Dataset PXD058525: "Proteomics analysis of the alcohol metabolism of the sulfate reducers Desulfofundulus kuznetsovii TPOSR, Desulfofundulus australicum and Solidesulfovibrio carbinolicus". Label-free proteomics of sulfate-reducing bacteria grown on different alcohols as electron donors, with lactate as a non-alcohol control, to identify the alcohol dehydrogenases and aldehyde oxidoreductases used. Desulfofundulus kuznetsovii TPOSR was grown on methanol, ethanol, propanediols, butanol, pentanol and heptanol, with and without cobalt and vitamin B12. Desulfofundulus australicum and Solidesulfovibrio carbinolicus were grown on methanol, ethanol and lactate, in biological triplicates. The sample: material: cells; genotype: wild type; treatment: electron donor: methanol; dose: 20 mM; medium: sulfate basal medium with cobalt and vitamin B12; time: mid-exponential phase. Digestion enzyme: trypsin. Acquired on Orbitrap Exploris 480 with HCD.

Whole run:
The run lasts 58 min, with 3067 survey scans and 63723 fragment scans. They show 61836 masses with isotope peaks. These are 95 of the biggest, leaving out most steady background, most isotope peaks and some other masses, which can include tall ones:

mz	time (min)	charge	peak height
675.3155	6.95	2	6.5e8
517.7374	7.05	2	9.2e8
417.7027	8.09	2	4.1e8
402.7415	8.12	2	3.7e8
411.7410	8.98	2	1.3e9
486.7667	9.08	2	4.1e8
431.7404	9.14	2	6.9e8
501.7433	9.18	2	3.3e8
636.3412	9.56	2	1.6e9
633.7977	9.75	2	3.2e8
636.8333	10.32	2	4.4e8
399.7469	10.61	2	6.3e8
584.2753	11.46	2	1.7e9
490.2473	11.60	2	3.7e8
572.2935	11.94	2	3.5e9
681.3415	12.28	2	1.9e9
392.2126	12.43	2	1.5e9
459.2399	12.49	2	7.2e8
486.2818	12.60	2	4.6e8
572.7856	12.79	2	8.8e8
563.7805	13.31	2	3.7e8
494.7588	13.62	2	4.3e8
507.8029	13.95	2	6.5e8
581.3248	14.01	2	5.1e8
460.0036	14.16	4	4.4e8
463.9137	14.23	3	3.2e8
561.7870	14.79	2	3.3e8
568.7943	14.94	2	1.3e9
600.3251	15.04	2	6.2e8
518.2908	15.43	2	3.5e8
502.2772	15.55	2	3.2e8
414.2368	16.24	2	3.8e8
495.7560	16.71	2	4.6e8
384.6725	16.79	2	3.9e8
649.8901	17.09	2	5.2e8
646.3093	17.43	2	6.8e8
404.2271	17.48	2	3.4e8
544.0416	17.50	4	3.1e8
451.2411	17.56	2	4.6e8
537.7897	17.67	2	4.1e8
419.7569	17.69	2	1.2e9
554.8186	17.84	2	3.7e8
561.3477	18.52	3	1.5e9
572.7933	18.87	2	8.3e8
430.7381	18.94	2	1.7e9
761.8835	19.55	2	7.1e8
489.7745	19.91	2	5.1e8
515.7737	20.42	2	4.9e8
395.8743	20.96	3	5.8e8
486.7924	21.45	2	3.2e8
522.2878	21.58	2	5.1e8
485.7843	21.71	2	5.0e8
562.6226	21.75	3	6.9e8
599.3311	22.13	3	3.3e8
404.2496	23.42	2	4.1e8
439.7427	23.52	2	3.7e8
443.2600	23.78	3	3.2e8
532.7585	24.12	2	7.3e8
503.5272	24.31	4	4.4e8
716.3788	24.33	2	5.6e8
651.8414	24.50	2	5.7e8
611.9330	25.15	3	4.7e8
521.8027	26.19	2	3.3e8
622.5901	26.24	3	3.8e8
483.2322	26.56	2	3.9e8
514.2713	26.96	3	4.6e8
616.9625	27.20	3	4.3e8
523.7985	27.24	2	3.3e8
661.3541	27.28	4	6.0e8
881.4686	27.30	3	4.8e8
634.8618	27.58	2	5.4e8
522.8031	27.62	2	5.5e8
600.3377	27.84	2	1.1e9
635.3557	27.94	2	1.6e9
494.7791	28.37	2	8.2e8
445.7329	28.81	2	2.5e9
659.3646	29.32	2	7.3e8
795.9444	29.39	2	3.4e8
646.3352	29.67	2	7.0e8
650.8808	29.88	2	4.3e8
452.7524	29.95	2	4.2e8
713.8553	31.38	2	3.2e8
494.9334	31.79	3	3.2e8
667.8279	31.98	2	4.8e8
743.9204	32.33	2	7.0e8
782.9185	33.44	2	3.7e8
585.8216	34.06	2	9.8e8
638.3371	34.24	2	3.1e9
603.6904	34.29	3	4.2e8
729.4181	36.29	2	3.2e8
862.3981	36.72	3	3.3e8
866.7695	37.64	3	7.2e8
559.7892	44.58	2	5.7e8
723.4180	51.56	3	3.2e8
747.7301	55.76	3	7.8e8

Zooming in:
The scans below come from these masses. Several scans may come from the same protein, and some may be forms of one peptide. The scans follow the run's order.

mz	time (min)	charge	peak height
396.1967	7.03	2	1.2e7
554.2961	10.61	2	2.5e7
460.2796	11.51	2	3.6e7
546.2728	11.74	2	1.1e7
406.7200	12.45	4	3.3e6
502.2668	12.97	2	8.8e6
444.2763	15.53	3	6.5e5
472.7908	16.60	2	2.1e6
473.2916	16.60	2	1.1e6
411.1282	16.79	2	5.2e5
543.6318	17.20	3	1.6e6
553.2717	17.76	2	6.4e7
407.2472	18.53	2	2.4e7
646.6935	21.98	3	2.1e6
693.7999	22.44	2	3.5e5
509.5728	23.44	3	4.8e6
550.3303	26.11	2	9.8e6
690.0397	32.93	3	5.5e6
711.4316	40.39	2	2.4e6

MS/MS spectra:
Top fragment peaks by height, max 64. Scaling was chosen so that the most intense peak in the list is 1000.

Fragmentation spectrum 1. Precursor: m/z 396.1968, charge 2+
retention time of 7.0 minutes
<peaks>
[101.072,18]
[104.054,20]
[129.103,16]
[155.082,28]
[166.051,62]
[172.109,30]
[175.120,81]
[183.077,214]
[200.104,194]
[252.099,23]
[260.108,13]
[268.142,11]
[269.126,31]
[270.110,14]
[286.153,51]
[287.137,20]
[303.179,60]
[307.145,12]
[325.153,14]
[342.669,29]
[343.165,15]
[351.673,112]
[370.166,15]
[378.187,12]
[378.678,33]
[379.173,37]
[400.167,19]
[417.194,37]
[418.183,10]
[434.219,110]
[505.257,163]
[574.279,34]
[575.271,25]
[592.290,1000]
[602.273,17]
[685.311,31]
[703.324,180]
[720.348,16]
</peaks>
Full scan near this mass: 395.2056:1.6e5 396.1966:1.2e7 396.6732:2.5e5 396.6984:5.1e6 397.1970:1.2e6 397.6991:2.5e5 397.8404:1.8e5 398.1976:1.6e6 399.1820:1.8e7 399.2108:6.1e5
Fragment ions: {"592.290": "y5", "183.077": "b2-NH3", "200.104": "b2", "703.324": "y6-NH3", "505.257": "y4", "351.673": "y6-H2O^2+", "434.219": "y3", "175.120": "y1", "303.179": "y2", "286.153": "y2-NH3", "417.194": "y3-NH3", "574.279": "y5-H2O", "269.126": "b3-H2O", "172.109": "a2", "287.137": "b3", "104.054": "Imm-M", "101.072": "Imm-Q", "720.348": "y6", "270.110": "b3-NH3", "260.108": "internal MQ"}
Peptide: AQSAMQR
Certainty: confident

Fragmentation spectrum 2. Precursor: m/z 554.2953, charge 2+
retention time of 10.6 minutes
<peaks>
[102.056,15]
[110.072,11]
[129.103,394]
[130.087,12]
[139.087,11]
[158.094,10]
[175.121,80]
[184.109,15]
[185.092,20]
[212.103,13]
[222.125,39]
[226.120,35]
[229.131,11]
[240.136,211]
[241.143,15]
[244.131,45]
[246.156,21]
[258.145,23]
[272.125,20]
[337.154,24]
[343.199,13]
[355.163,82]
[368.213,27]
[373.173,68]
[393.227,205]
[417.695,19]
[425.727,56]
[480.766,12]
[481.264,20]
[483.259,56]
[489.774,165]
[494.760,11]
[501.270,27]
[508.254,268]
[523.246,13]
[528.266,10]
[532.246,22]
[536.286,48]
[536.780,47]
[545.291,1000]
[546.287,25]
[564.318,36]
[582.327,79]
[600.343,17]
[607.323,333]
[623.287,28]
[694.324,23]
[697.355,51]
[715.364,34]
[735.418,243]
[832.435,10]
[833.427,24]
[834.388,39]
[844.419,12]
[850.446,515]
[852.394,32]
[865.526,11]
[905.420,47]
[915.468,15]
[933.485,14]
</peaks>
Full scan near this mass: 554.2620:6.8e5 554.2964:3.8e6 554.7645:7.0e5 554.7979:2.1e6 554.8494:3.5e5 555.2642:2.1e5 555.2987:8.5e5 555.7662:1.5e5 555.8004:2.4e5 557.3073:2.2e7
Fragment ions: {"545.291": "parent-H2O^2+", "850.446": "y7", "607.323": "y5", "508.254": "y4", "735.418": "y6", "240.136": "b2-H2O", "393.227": "y3", "489.774": "y8^2+", "355.163": "b3-H2O", "175.121": "y1", "582.327": "b5-H2O", "373.173": "b3", "425.727": "y7^2+", "483.259": "b4-H2O", "697.355": "b6-H2O", "244.131": "internal KD", "715.364": "b6", "501.270": "b4", "368.213": "y6^2+", "833.427": "y7-NH3", "258.145": "b2", "246.156": "y2", "481.264": "y8-NH3^2+", "600.343": "b5", "915.468": "b8-H2O", "102.056": "a1", "343.199": "internal DKV", "480.766": "y8-H2O^2+", "844.419": "b7-H2O", "229.131": "y2-NH3", "832.435": "y7-H2O", "158.094": "y1-NH3"}
Peptide: EKDKVDFAR
Certainty: confident

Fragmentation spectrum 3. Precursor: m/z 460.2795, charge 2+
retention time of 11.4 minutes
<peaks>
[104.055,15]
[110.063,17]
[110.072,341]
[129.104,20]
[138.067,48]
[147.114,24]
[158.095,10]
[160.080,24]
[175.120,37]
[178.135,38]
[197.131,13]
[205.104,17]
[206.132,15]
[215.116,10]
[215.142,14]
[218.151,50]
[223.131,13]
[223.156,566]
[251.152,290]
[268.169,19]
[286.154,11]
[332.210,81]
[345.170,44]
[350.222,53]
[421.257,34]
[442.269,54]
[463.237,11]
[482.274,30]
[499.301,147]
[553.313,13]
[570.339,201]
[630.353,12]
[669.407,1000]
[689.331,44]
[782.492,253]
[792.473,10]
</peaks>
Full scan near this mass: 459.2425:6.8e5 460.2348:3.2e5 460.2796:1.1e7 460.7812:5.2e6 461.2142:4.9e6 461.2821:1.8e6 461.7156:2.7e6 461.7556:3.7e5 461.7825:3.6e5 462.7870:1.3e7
Fragment ions: {"669.407": "y7", "223.156": "a2", "110.072": "Imm-H", "251.152": "b2", "782.492": "y8", "570.339": "y6", "499.301": "y5", "332.210": "b3-H2O", "350.222": "b3", "175.120": "y1", "421.257": "b4", "482.274": "y5-NH3", "268.169": "internal VAP", "553.313": "y6-NH3", "197.131": "internal PV", "286.154": "y3-NH3", "158.095": "y1-NH3", "215.116": "y2-NH3"}
Peptide: HIVAPVAGR
Certainty: confident

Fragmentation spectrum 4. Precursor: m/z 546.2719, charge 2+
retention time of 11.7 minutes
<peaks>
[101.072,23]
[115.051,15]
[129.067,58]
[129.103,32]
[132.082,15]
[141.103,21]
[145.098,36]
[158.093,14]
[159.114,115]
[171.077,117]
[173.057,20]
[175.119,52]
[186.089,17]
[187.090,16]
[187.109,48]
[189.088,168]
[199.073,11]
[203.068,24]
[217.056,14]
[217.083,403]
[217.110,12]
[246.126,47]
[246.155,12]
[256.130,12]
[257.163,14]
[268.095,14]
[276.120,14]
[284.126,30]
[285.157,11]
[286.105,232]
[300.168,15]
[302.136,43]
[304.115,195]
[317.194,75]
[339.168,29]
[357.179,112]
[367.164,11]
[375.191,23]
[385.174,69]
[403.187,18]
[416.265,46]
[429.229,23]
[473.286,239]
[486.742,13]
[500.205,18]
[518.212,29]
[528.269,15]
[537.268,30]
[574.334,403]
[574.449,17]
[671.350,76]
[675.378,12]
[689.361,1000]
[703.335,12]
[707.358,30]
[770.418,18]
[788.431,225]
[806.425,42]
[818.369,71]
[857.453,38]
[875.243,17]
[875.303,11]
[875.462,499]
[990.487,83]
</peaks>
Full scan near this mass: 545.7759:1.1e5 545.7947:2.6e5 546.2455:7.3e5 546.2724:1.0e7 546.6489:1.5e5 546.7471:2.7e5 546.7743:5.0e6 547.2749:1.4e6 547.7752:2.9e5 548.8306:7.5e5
Fragment ions: {"689.361": "y7", "875.462": "y9", "217.083": "b2", "574.334": "y6", "473.286": "y5", "286.105": "b3-H2O", "788.431": "y8", "304.115": "b3", "189.088": "a2", "159.114": "internal SV-CO", "990.487": "y10", "671.350": "y7-H2O", "317.194": "y3", "385.174": "b4-H2O", "175.119": "y1", "187.109": "internal SV", "416.265": "y4", "302.136": "internal DSV", "857.453": "y9-H2O", "284.126": "internal DSV-H2O", "537.268": "parent-H2O^2+", "518.212": "b5", "203.068": "internal DS", "429.229": "y9-H2O^2+", "375.191": "a4", "403.187": "b4", "500.205": "b5-H2O", "770.418": "y8-H2O", "300.168": "y3-NH3", "158.093": "y1-NH3", "276.120": "a3", "486.742": "y10-H2O^2+", "246.155": "y2", "199.073": "b2-H2O"}
Peptide: TDSVDTGVAAR
Certainty: confident

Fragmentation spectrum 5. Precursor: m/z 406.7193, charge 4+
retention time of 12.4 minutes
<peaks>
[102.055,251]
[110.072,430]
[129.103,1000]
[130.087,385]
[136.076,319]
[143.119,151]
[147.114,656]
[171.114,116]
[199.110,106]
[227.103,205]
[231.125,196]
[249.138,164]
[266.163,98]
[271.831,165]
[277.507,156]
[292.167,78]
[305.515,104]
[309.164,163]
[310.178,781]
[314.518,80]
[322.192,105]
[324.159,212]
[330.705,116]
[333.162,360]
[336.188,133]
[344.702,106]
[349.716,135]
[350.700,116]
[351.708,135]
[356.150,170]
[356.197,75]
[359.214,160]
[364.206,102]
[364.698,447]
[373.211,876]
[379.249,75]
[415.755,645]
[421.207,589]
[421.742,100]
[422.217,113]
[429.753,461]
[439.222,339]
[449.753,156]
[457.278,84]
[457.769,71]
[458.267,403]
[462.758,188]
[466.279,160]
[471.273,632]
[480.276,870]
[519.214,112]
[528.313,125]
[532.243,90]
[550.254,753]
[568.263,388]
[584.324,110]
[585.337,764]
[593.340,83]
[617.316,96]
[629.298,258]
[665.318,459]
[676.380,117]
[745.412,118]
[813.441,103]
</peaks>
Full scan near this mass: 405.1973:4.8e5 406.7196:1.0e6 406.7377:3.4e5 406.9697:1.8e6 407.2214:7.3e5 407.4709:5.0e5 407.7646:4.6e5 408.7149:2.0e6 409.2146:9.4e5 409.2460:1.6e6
Fragment ions: {"129.103": "y1-H2O", "373.211": "b7^2+", "480.276": "b9^2+", "310.178": "y2", "550.254": "y4-H2O", "147.114": "y1", "471.273": "b9-H2O^2+", "421.207": "y3-H2O", "429.753": "b8^2+", "665.318": "y5", "364.698": "b7-NH3^2+", "110.072": "Imm-H", "568.263": "y4", "130.087": "y1-NH3", "333.162": "y5^2+", "439.222": "y3", "136.076": "Imm-Y", "102.055": "Imm-E", "324.159": "y5-H2O^2+", "227.103": "internal PE", "356.150": "internal PEE", "249.138": "b2-NH3", "143.119": "internal GL-CO", "336.188": "b6-NH3^2+", "745.412": "b7", "171.114": "internal GL", "519.214": "internal PEEY", "584.324": "b11-H2O^2+", "199.110": "internal TP", "344.702": "b6^2+", "322.192": "internal HLA", "364.206": "b7-H2O^2+", "266.163": "b2", "292.167": "y2-H2O", "379.249": "b3"}
Peptide: KHLATHGLTPEEYK
Certainty: confident

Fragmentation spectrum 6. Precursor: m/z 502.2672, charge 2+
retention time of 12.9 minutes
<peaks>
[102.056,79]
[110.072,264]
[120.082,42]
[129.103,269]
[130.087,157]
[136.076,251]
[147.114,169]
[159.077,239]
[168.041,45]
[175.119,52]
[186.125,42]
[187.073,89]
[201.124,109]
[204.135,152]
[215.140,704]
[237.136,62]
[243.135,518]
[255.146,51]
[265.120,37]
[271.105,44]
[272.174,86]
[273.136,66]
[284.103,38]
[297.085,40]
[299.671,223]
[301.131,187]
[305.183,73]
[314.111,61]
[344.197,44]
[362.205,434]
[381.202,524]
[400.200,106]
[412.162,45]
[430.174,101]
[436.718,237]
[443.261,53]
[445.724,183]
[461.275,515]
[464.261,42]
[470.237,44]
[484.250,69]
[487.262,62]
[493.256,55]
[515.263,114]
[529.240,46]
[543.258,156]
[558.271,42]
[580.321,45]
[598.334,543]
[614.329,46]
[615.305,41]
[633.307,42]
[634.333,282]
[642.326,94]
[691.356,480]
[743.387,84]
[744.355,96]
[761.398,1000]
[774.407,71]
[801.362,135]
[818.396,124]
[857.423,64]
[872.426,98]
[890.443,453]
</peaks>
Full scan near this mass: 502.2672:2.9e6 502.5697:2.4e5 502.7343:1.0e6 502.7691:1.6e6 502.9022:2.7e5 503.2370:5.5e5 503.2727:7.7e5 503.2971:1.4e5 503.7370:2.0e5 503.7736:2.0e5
Fragment ions: {"761.398": "y7", "215.140": "a2", "598.334": "y6", "381.202": "y7^2+", "243.135": "b2", "461.275": "y5", "890.443": "y8", "362.205": "y4", "129.103": "y1-H2O", "110.072": "Imm-H", "136.076": "Imm-Y", "159.077": "internal GT", "436.718": "y8-H2O^2+", "299.671": "y6^2+", "301.131": "internal YH", "445.724": "y8^2+", "147.114": "y1", "130.087": "y1-NH3", "543.258": "b4", "204.135": "y2", "515.263": "a4", "400.200": "internal YHV", "430.174": "internal EYH", "872.426": "y8-H2O", "642.326": "b5", "743.387": "y7-H2O", "102.056": "Imm-E", "305.183": "y3", "273.136": "internal YH-CO", "857.423": "b8", "237.136": "internal HV", "493.256": "parent-H2O^2+", "443.261": "y5-H2O", "529.240": "internal EYHV", "614.329": "a5", "412.162": "internal EYH-H2O", "580.321": "y6-H2O", "344.197": "y4-H2O", "186.125": "y2-H2O"}
Peptide: LEYHVGTGK
Certainty: confident

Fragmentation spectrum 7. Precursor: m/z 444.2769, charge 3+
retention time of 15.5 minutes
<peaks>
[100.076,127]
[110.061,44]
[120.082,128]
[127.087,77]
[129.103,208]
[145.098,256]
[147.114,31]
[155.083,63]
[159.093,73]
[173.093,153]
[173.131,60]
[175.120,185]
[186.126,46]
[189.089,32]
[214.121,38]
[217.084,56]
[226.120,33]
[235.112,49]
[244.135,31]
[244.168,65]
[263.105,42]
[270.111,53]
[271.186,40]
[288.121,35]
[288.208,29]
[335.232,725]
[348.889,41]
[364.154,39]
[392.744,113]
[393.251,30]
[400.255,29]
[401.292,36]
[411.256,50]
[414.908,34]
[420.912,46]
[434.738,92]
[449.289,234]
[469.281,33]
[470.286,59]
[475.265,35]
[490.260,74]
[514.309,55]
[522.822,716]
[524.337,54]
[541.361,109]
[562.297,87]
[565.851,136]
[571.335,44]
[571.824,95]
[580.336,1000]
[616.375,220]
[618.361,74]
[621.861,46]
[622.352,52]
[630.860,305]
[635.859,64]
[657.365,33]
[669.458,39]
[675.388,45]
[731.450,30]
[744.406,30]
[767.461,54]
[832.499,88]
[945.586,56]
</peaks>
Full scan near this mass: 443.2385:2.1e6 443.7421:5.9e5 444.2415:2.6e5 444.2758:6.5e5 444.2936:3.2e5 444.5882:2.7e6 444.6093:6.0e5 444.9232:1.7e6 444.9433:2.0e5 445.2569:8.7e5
Fragment ions: {"616.375": "y11^2+", "175.120": "y1", "565.851": "y10^2+", "832.499": "y7", "490.260": "y4", "618.361": "y5", "173.131": "a2", "470.286": "b9-NH3^2+", "945.586": "y8", "411.256": "y11^3+", "731.450": "y6"}
Peptide: VTGKLTIKDVTR
Certainty: probable

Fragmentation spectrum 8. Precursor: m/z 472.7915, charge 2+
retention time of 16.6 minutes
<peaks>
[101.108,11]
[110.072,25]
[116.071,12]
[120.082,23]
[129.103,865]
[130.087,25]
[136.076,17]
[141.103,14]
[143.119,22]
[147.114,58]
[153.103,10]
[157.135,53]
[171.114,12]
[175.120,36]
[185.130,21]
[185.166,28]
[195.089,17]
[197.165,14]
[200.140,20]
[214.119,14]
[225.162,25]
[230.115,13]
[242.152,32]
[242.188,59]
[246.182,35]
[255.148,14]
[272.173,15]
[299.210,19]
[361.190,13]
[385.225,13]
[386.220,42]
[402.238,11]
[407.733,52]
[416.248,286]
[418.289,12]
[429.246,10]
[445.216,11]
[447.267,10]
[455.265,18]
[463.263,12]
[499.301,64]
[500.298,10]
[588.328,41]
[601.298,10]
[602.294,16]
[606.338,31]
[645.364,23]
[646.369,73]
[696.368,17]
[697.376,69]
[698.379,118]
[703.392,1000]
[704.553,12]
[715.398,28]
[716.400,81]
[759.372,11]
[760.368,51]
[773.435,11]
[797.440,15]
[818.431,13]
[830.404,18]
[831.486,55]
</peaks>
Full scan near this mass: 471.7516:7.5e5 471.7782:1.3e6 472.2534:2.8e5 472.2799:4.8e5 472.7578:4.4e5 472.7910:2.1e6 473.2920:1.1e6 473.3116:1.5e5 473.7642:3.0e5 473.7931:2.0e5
Fragment ions: {"703.392": "y6", "416.248": "y7^2+", "646.369": "y5", "499.301": "y4", "242.188": "b2", "831.486": "y7", "407.733": "y7-NH3^2+", "386.220": "y3", "225.162": "b2-NH3", "120.082": "Imm-F", "299.210": "b3", "272.173": "y2", "255.148": "y2-NH3", "116.071": "y1", "101.108": "Imm-K"}
Peptide: LKGFINRP
Certainty: confident

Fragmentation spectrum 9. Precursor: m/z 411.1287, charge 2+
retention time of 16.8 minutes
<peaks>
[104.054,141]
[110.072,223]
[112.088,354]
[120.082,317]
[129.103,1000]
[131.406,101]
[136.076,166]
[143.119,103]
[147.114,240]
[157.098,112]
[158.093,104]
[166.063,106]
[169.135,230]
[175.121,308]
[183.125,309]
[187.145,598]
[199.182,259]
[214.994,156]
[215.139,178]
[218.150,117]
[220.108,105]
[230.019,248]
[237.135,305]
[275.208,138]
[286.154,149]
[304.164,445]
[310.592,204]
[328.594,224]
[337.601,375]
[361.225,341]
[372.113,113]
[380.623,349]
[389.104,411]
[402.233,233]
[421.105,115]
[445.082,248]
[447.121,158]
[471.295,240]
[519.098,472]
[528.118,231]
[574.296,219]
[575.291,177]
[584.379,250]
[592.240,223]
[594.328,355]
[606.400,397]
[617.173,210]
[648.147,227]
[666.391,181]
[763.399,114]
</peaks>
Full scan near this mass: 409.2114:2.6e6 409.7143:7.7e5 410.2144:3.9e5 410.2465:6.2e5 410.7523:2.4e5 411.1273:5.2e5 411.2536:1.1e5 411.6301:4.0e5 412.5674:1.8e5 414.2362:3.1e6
Fragment ions: no assignments
Peptide: unassigned

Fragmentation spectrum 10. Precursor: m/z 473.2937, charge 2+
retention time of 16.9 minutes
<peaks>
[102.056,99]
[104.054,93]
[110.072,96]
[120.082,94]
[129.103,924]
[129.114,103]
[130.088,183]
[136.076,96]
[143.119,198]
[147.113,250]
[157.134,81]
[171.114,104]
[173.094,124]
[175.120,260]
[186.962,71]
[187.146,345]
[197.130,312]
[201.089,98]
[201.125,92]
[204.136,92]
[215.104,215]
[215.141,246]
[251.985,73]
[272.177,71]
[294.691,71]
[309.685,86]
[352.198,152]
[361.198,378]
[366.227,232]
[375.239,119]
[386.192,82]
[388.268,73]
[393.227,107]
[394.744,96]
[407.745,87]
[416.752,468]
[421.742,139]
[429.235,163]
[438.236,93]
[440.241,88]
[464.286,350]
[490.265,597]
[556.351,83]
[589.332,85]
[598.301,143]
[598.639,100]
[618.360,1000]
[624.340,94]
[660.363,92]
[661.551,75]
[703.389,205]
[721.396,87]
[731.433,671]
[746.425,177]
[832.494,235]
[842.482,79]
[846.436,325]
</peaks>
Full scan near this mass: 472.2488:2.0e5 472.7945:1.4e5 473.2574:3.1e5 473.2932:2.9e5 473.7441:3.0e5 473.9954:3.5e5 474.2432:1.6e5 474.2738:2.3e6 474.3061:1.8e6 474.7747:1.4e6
Compared with scan 7, this peptide measures about 385.24 Da lighter. Recurring here: scan 7's y1, y4, y5 and y7.
Fragment ions: {"618.360": "y5", "490.265": "y4", "416.752": "y7^2+", "464.286": "parent-H2O^2+", "187.146": "a2", "197.130": "b2-H2O", "175.120": "y1", "215.141": "b2", "832.494": "y7", "366.227": "y6^2+", "215.104": "internal DV", "375.239": "y3", "129.114": "Imm-R", "201.125": "internal VT", "407.745": "y7-H2O^2+", "309.685": "y5^2+"}
Peptide: LTIKDVTR
Certainty: confident

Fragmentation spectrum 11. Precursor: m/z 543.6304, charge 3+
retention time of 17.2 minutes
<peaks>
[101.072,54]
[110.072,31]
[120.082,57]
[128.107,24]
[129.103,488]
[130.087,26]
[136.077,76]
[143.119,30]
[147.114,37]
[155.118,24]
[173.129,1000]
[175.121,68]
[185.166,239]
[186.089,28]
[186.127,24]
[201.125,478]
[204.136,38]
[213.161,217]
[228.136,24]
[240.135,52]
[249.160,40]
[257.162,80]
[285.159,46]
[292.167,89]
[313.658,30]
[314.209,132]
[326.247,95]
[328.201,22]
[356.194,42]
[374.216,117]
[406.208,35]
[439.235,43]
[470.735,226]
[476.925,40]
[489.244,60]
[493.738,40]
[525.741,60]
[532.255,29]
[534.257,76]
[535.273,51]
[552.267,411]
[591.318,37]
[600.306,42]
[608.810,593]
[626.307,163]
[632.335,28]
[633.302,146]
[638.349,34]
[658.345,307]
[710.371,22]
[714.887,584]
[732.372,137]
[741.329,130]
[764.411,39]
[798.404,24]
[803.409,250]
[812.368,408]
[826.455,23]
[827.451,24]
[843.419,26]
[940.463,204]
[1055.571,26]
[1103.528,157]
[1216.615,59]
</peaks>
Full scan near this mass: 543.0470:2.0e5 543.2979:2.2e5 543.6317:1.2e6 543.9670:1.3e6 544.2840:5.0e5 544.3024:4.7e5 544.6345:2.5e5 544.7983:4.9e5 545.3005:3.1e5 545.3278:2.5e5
Fragment ions: {"173.129": "a2", "608.810": "y10^2+", "714.887": "y12^2+", "201.125": "b2", "552.267": "y9^2+", "812.368": "y7", "658.345": "y11^2+", "185.166": "internal VL-CO", "470.735": "y8^2+", "213.161": "internal VL", "940.463": "y8", "626.307": "y5", "1103.528": "y9", "314.209": "b3", "741.329": "y6", "374.216": "y3", "326.247": "internal LVI", "292.167": "internal YK", "136.077": "Imm-Y", "175.121": "y1", "489.244": "y4", "1216.615": "y10", "101.072": "Imm-Q", "439.235": "y11^3+", "476.925": "y12^3+", "110.072": "Imm-H", "313.658": "y5^2+"}
Peptide: TVLVIYKADHDQAR
Certainty: confident

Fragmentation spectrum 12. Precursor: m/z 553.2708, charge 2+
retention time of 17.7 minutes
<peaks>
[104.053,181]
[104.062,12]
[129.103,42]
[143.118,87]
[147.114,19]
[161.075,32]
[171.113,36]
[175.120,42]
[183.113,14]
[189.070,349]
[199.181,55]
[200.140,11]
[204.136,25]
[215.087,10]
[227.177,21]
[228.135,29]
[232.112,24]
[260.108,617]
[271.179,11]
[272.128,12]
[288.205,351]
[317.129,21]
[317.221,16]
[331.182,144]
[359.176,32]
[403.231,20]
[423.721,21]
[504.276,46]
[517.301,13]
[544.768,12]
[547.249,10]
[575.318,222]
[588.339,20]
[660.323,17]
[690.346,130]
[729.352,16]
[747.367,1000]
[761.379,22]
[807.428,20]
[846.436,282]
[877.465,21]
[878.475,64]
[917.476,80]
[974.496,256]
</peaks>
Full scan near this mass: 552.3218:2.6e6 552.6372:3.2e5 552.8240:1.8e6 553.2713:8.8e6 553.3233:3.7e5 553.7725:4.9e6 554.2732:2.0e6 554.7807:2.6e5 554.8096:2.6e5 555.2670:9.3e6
Fragment ions: {"747.367": "y7", "260.108": "b3", "288.205": "y2", "189.070": "b2", "846.436": "y8", "974.496": "y10", "575.318": "y5", "104.053": "Imm-M", "331.182": "a4", "690.346": "y6", "143.118": "internal AV-CO", "917.476": "y9", "504.276": "y4", "175.120": "y1", "171.113": "internal AV", "359.176": "b4", "161.075": "a2", "228.135": "internal GAV", "232.112": "a3", "423.721": "y8^2+", "403.231": "y3", "729.352": "y7-H2O", "272.128": "internal VGD", "271.179": "y2-NH3"}
Peptide: MGAVGDATDIR
Certainty: confident

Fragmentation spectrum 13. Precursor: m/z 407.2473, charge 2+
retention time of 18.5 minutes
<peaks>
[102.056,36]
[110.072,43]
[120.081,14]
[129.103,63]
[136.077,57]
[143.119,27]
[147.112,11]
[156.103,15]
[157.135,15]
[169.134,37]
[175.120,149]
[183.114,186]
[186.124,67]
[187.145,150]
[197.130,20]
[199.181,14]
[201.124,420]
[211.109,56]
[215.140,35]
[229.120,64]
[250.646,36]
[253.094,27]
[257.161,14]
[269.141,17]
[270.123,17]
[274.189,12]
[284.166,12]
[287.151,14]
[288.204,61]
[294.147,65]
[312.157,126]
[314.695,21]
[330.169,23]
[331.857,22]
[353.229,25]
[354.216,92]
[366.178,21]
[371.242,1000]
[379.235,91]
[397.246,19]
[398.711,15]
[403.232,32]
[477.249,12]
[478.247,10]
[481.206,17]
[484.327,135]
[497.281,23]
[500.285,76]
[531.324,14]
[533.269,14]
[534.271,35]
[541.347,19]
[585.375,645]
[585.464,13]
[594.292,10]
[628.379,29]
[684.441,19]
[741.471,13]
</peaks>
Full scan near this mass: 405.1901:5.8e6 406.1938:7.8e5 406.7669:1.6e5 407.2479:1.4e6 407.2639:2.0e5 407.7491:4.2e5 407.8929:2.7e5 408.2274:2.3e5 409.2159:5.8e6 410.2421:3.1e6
Fragment ions: {"371.242": "y3", "585.375": "y5", "201.124": "a2", "187.145": "internal TI-CO", "175.120": "y1", "484.327": "y4", "312.157": "b3-H2O", "354.216": "y3-NH3", "229.120": "b2", "211.109": "b2-H2O", "169.134": "internal PV-CO", "102.056": "a1", "215.140": "internal TI", "353.229": "y3-H2O", "330.169": "b3", "197.130": "internal PV", "684.441": "y6", "257.161": "y2-NH3", "274.189": "y2"}
Peptide: EVTIPVR
Certainty: confident
Probable co-eluting peptide: DIHDIPKDLR (3+, m/z 407.89): y2 288.204, b3 366.178, y3 403.232, b4 481.206, b5 594.292, y5 628.379, y6 741.471

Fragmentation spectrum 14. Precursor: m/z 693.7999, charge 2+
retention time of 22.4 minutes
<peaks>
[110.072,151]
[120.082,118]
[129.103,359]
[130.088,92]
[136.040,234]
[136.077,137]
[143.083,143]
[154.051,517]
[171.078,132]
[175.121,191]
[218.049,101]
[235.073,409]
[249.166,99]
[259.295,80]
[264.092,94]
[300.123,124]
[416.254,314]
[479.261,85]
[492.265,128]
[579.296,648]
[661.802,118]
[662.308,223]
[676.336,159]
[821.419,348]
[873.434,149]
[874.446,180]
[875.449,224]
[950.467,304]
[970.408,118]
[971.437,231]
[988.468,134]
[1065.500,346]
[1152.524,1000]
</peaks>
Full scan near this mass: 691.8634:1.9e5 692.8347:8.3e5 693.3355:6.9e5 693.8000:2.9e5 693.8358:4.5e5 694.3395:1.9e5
Fragment ions: {"1152.524": "y10", "579.296": "y5", "235.073": "b2", "821.419": "y7", "1065.500": "y9", "950.467": "y8", "175.121": "y1", "171.078": "b2-CH4SO", "492.265": "y4", "661.802": "parent-CH4SO^2+"}
Peptide: SM[+15.9949]SDEEISSMVR
Certainty: confident

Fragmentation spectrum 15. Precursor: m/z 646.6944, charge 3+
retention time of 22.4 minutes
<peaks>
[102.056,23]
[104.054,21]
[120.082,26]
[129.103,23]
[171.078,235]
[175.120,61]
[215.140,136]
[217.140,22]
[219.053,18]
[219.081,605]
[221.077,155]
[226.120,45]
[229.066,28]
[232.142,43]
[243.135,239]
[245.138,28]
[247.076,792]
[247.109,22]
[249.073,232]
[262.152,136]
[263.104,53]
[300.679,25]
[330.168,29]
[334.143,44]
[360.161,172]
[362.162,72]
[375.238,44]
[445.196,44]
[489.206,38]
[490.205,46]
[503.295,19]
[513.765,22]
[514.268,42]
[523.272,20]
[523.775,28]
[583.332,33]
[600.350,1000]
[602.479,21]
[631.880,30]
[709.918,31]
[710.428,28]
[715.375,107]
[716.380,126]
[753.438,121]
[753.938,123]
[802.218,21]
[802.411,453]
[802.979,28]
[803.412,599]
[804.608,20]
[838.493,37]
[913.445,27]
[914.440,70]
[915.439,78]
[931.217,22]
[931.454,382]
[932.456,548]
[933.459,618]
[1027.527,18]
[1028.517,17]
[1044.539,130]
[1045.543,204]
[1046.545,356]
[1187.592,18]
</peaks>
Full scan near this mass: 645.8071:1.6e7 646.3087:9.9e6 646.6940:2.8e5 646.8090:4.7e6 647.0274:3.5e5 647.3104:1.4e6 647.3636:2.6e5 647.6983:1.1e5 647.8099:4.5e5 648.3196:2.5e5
Fragment ions: {"753.938": "y15^2+ M+1", "753.438": "y15^2+", "175.120": "y1", "263.104": "b2", "334.143": "b3", "232.142": "y2", "838.493": "y17^2+", "709.918": "y14^2+", "631.880": "y12^2+", "710.428": "b14-H2O^2+", "802.979": "y16^2+", "120.082": "Imm-F"}
Peptide: FDAVSGVVAIPPRKPGDGR
Certainty: probable
Probable co-eluting peptide: DMLESDPQISR (2+, m/z 645.81): b2 247.076, y2 262.152, b3 360.161, y3 375.238, b4 489.206, y4 503.295, y5 600.350, y7 802.411, y8 931.454, y9 1044.539

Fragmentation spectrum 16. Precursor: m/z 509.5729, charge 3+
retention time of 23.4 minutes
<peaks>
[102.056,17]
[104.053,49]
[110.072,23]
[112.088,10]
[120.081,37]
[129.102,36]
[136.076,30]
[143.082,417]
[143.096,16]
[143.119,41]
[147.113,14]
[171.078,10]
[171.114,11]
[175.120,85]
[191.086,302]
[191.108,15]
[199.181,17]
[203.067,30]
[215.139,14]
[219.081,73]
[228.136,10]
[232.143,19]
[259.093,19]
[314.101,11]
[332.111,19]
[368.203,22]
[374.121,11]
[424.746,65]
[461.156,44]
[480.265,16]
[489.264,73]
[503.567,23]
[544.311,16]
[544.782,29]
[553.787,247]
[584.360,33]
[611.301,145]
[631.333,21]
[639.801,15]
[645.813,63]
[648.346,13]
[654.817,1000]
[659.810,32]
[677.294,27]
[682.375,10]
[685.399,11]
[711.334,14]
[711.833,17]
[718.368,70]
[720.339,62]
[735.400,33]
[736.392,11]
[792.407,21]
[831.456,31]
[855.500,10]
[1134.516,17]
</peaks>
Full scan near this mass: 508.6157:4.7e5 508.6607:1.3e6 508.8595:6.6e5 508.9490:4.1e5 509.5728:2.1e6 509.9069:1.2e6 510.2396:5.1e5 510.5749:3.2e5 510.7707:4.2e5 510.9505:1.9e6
Fragment ions: {"654.817": "y11^2+", "191.086": "a2", "553.787": "y9^2+", "611.301": "y10^2+", "175.120": "y1", "489.264": "y8^2+", "219.081": "b2", "718.368": "y6-NH3", "424.746": "y7^2+", "645.813": "y11-H2O^2+", "720.339": "y12^2+", "104.053": "Imm-M", "461.156": "internal SDEE", "735.400": "y6", "831.456": "y7-NH3", "203.067": "internal SD", "544.782": "y9-H2O^2+", "503.567": "parent-H2O^3+", "368.203": "y6^2+", "631.333": "y5-NH3", "332.111": "internal SDE", "259.093": "internal EE", "102.056": "Imm-E", "711.833": "y12-H2O^2+ M+1", "480.265": "y8-H2O^2+", "711.334": "y12-H2O^2+", "374.121": "internal DEE", "314.101": "internal SDE-H2O", "112.088": "Imm-R-NH3"}
Peptide: SMSDEEISSMVRR
Certainty: confident

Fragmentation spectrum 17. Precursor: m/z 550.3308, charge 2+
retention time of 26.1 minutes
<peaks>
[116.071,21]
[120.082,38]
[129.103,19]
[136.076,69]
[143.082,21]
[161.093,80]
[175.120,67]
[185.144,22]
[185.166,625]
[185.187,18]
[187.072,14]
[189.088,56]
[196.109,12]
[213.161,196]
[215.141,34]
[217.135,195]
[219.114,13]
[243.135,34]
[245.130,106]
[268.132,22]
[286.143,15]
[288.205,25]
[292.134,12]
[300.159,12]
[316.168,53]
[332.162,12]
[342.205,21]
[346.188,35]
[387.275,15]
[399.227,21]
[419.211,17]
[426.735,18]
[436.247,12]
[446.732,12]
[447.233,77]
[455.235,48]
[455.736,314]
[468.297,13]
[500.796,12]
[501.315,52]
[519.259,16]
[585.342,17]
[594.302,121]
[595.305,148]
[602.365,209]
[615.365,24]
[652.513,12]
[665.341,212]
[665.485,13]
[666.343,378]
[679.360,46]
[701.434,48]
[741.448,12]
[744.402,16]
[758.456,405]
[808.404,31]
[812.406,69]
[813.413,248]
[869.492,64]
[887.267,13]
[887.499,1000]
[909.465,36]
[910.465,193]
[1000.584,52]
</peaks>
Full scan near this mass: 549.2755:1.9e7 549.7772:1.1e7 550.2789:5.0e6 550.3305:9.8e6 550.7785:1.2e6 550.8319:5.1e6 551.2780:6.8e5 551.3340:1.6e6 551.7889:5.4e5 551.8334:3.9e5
Fragment ions: {"887.499": "y8", "185.166": "a2", "758.456": "y7", "602.365": "y5", "213.161": "b2", "175.120": "y1", "869.492": "y8-H2O", "1000.584": "y9", "501.315": "y4", "701.434": "y6", "215.141": "internal IE-CO", "243.135": "internal IE", "288.205": "y2", "342.205": "b3", "399.227": "b4", "585.342": "y5-NH3", "387.275": "y3", "187.072": "internal EG", "500.796": "y9^2+", "300.159": "internal IEG"}
Peptide: VIEGVTNVLR
Certainty: confident
Probable co-eluting peptide: TSPFAFTGNR (2+, m/z 549.28): b2 189.088, b3 286.143, y3 346.188, y4 447.233, y5 594.302, y6 665.341, y7 812.406, y8 909.465

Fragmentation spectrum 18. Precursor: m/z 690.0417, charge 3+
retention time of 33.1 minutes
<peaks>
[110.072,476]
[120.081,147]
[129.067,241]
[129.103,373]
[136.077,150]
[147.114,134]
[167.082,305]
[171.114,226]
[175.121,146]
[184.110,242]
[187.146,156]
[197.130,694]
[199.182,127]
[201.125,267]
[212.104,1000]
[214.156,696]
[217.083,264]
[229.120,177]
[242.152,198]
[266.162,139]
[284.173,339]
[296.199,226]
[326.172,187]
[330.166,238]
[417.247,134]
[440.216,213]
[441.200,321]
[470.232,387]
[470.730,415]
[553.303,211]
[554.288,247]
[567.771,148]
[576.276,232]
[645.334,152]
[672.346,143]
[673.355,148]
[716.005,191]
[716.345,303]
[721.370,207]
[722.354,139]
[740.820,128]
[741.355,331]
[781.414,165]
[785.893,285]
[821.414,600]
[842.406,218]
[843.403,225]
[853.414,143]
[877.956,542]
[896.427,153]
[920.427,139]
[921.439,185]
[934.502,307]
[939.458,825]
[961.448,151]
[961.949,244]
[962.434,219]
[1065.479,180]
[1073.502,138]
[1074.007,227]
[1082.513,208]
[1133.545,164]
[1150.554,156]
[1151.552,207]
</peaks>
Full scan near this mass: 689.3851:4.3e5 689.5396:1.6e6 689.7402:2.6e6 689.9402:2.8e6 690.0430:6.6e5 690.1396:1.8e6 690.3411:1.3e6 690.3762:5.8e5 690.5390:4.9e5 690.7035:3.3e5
Fragment ions: {"821.414": "y14^2+", "877.956": "y15^2+", "934.502": "y16^2+", "785.893": "y13^2+", "201.125": "b2", "296.199": "b3-H2O", "721.370": "y12^2+", "175.121": "y1", "417.247": "y3"}
Peptide: VTILAEVAERPEDIDIER
Certainty: probable
Probable co-eluting peptide: QITDLLDAAGM[+15.9949]KYHVYDETIPNPTDENVHK (5+, m/z 689.54): y1 147.114, b2 242.152, y2 284.173, y6 741.355, y7 842.406, y8 939.458, y10 1150.554

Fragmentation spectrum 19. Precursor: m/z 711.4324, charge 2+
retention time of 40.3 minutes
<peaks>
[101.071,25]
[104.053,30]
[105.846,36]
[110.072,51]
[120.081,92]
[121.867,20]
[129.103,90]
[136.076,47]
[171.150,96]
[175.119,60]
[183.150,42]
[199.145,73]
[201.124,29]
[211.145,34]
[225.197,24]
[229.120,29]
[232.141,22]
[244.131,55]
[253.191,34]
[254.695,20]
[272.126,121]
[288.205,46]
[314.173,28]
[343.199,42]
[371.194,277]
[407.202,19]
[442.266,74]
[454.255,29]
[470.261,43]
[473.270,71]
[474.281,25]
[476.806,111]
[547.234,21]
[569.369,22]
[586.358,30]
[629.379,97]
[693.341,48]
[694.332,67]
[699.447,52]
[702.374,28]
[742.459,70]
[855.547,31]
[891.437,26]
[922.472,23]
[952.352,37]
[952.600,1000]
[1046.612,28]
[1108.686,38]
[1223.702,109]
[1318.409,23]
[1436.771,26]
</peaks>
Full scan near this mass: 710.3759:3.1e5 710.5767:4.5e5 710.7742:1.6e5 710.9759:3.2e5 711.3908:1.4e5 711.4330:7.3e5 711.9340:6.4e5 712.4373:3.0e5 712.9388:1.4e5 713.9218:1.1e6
Fragment ions: {"952.600": "y9", "371.194": "b4", "272.126": "internal VDG", "476.806": "y9^2+", "1223.702": "y12", "629.379": "y6", "171.150": "a2", "442.266": "a5", "199.145": "b2", "742.459": "y7", "175.119": "y1", "470.261": "b5", "343.199": "a4", "183.150": "internal PL-CO", "1108.686": "y11", "211.145": "internal PL", "855.547": "y8", "314.173": "b3", "232.141": "y2"}
Peptide: VVDGVPLLGINLGR
Certainty: confident

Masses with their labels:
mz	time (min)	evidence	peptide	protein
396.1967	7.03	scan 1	AQSAMQR	atpC
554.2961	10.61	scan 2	EKDKVDFAR	atpC
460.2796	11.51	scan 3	HIVAPVAGR	Polyisoprenoid-binding protein (A0A4P6HGM1)
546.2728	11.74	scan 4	TDSVDTGVAAR	Polyisoprenoid-binding protein (A0A4P6HGM1)
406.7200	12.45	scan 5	KHLATHGLTPEEYK	Transcriptional regulator (A0A4P6HJ90)
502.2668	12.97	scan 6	LEYHVGTGK	Polyisoprenoid-binding protein (A0A4P6HGM1)
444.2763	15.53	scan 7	VTGKLTIKDVTR	Polyisoprenoid-binding protein (A0A4P6HGM1)
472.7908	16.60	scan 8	LKGFINRP	nadK
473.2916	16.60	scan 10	LTIKDVTR	Polyisoprenoid-binding protein (A0A4P6HGM1)
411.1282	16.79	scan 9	not assigned	-
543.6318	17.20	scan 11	TVLVIYKADHDQAR	nadK
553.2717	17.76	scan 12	MGAVGDATDIR	Polyisoprenoid-binding protein (A0A4P6HGM1)
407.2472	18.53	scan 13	EVTIPVR	Polyisoprenoid-binding protein (A0A4P6HGM1)
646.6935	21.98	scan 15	FDAVSGVVAIPPRKPGDGR	Polyisoprenoid-binding protein (A0A4P6HGM1)
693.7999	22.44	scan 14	SM[+15.9949]SDEEISSMVR	Transcriptional regulator (A0A4P6HJ90)
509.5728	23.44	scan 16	SMSDEEISSMVRR	Transcriptional regulator (A0A4P6HJ90)
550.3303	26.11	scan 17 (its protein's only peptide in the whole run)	VIEGVTNVLR	Tautomerase (A0A4P6HLC4) (rests on one peptide)
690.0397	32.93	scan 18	VTILAEVAERPEDIDIER	atpC
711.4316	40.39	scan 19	VVDGVPLLGINLGR	nadK

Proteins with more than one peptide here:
- Scans 1, 2 and 18: 3 peptides of ATP synthase epsilon chain (atpC, A0A4P6HU83, Solidesulfovibrio carbinolicus). These scans cover residues 75-92 and 107-122 of its 134 residues.
- Scans 3, 4, 6, 7, 10, 12, 13 and 15: 8 peptides of Polyisoprenoid-binding protein (C3Y92_03155, A0A4P6HGM1, Solidesulfovibrio carbinolicus). These scans cover residues 81-108, 115-125, 160-178, 205-213 and 217-227 of its 247 residues.
- Scans 5, 14 and 16: 3 peptides of Transcriptional regulator (C3Y92_04355, A0A4P6HJ90, Solidesulfovibrio carbinolicus). These scans cover residues 20-32 and 81-94 of its 132 residues.
- Scans 8, 11 and 19: 3 peptides of NAD kinase (nadK, A0A4P6HK81, Solidesulfovibrio carbinolicus). These scans cover residues 7-20, 81-94 and 280-287 of its 287 residues.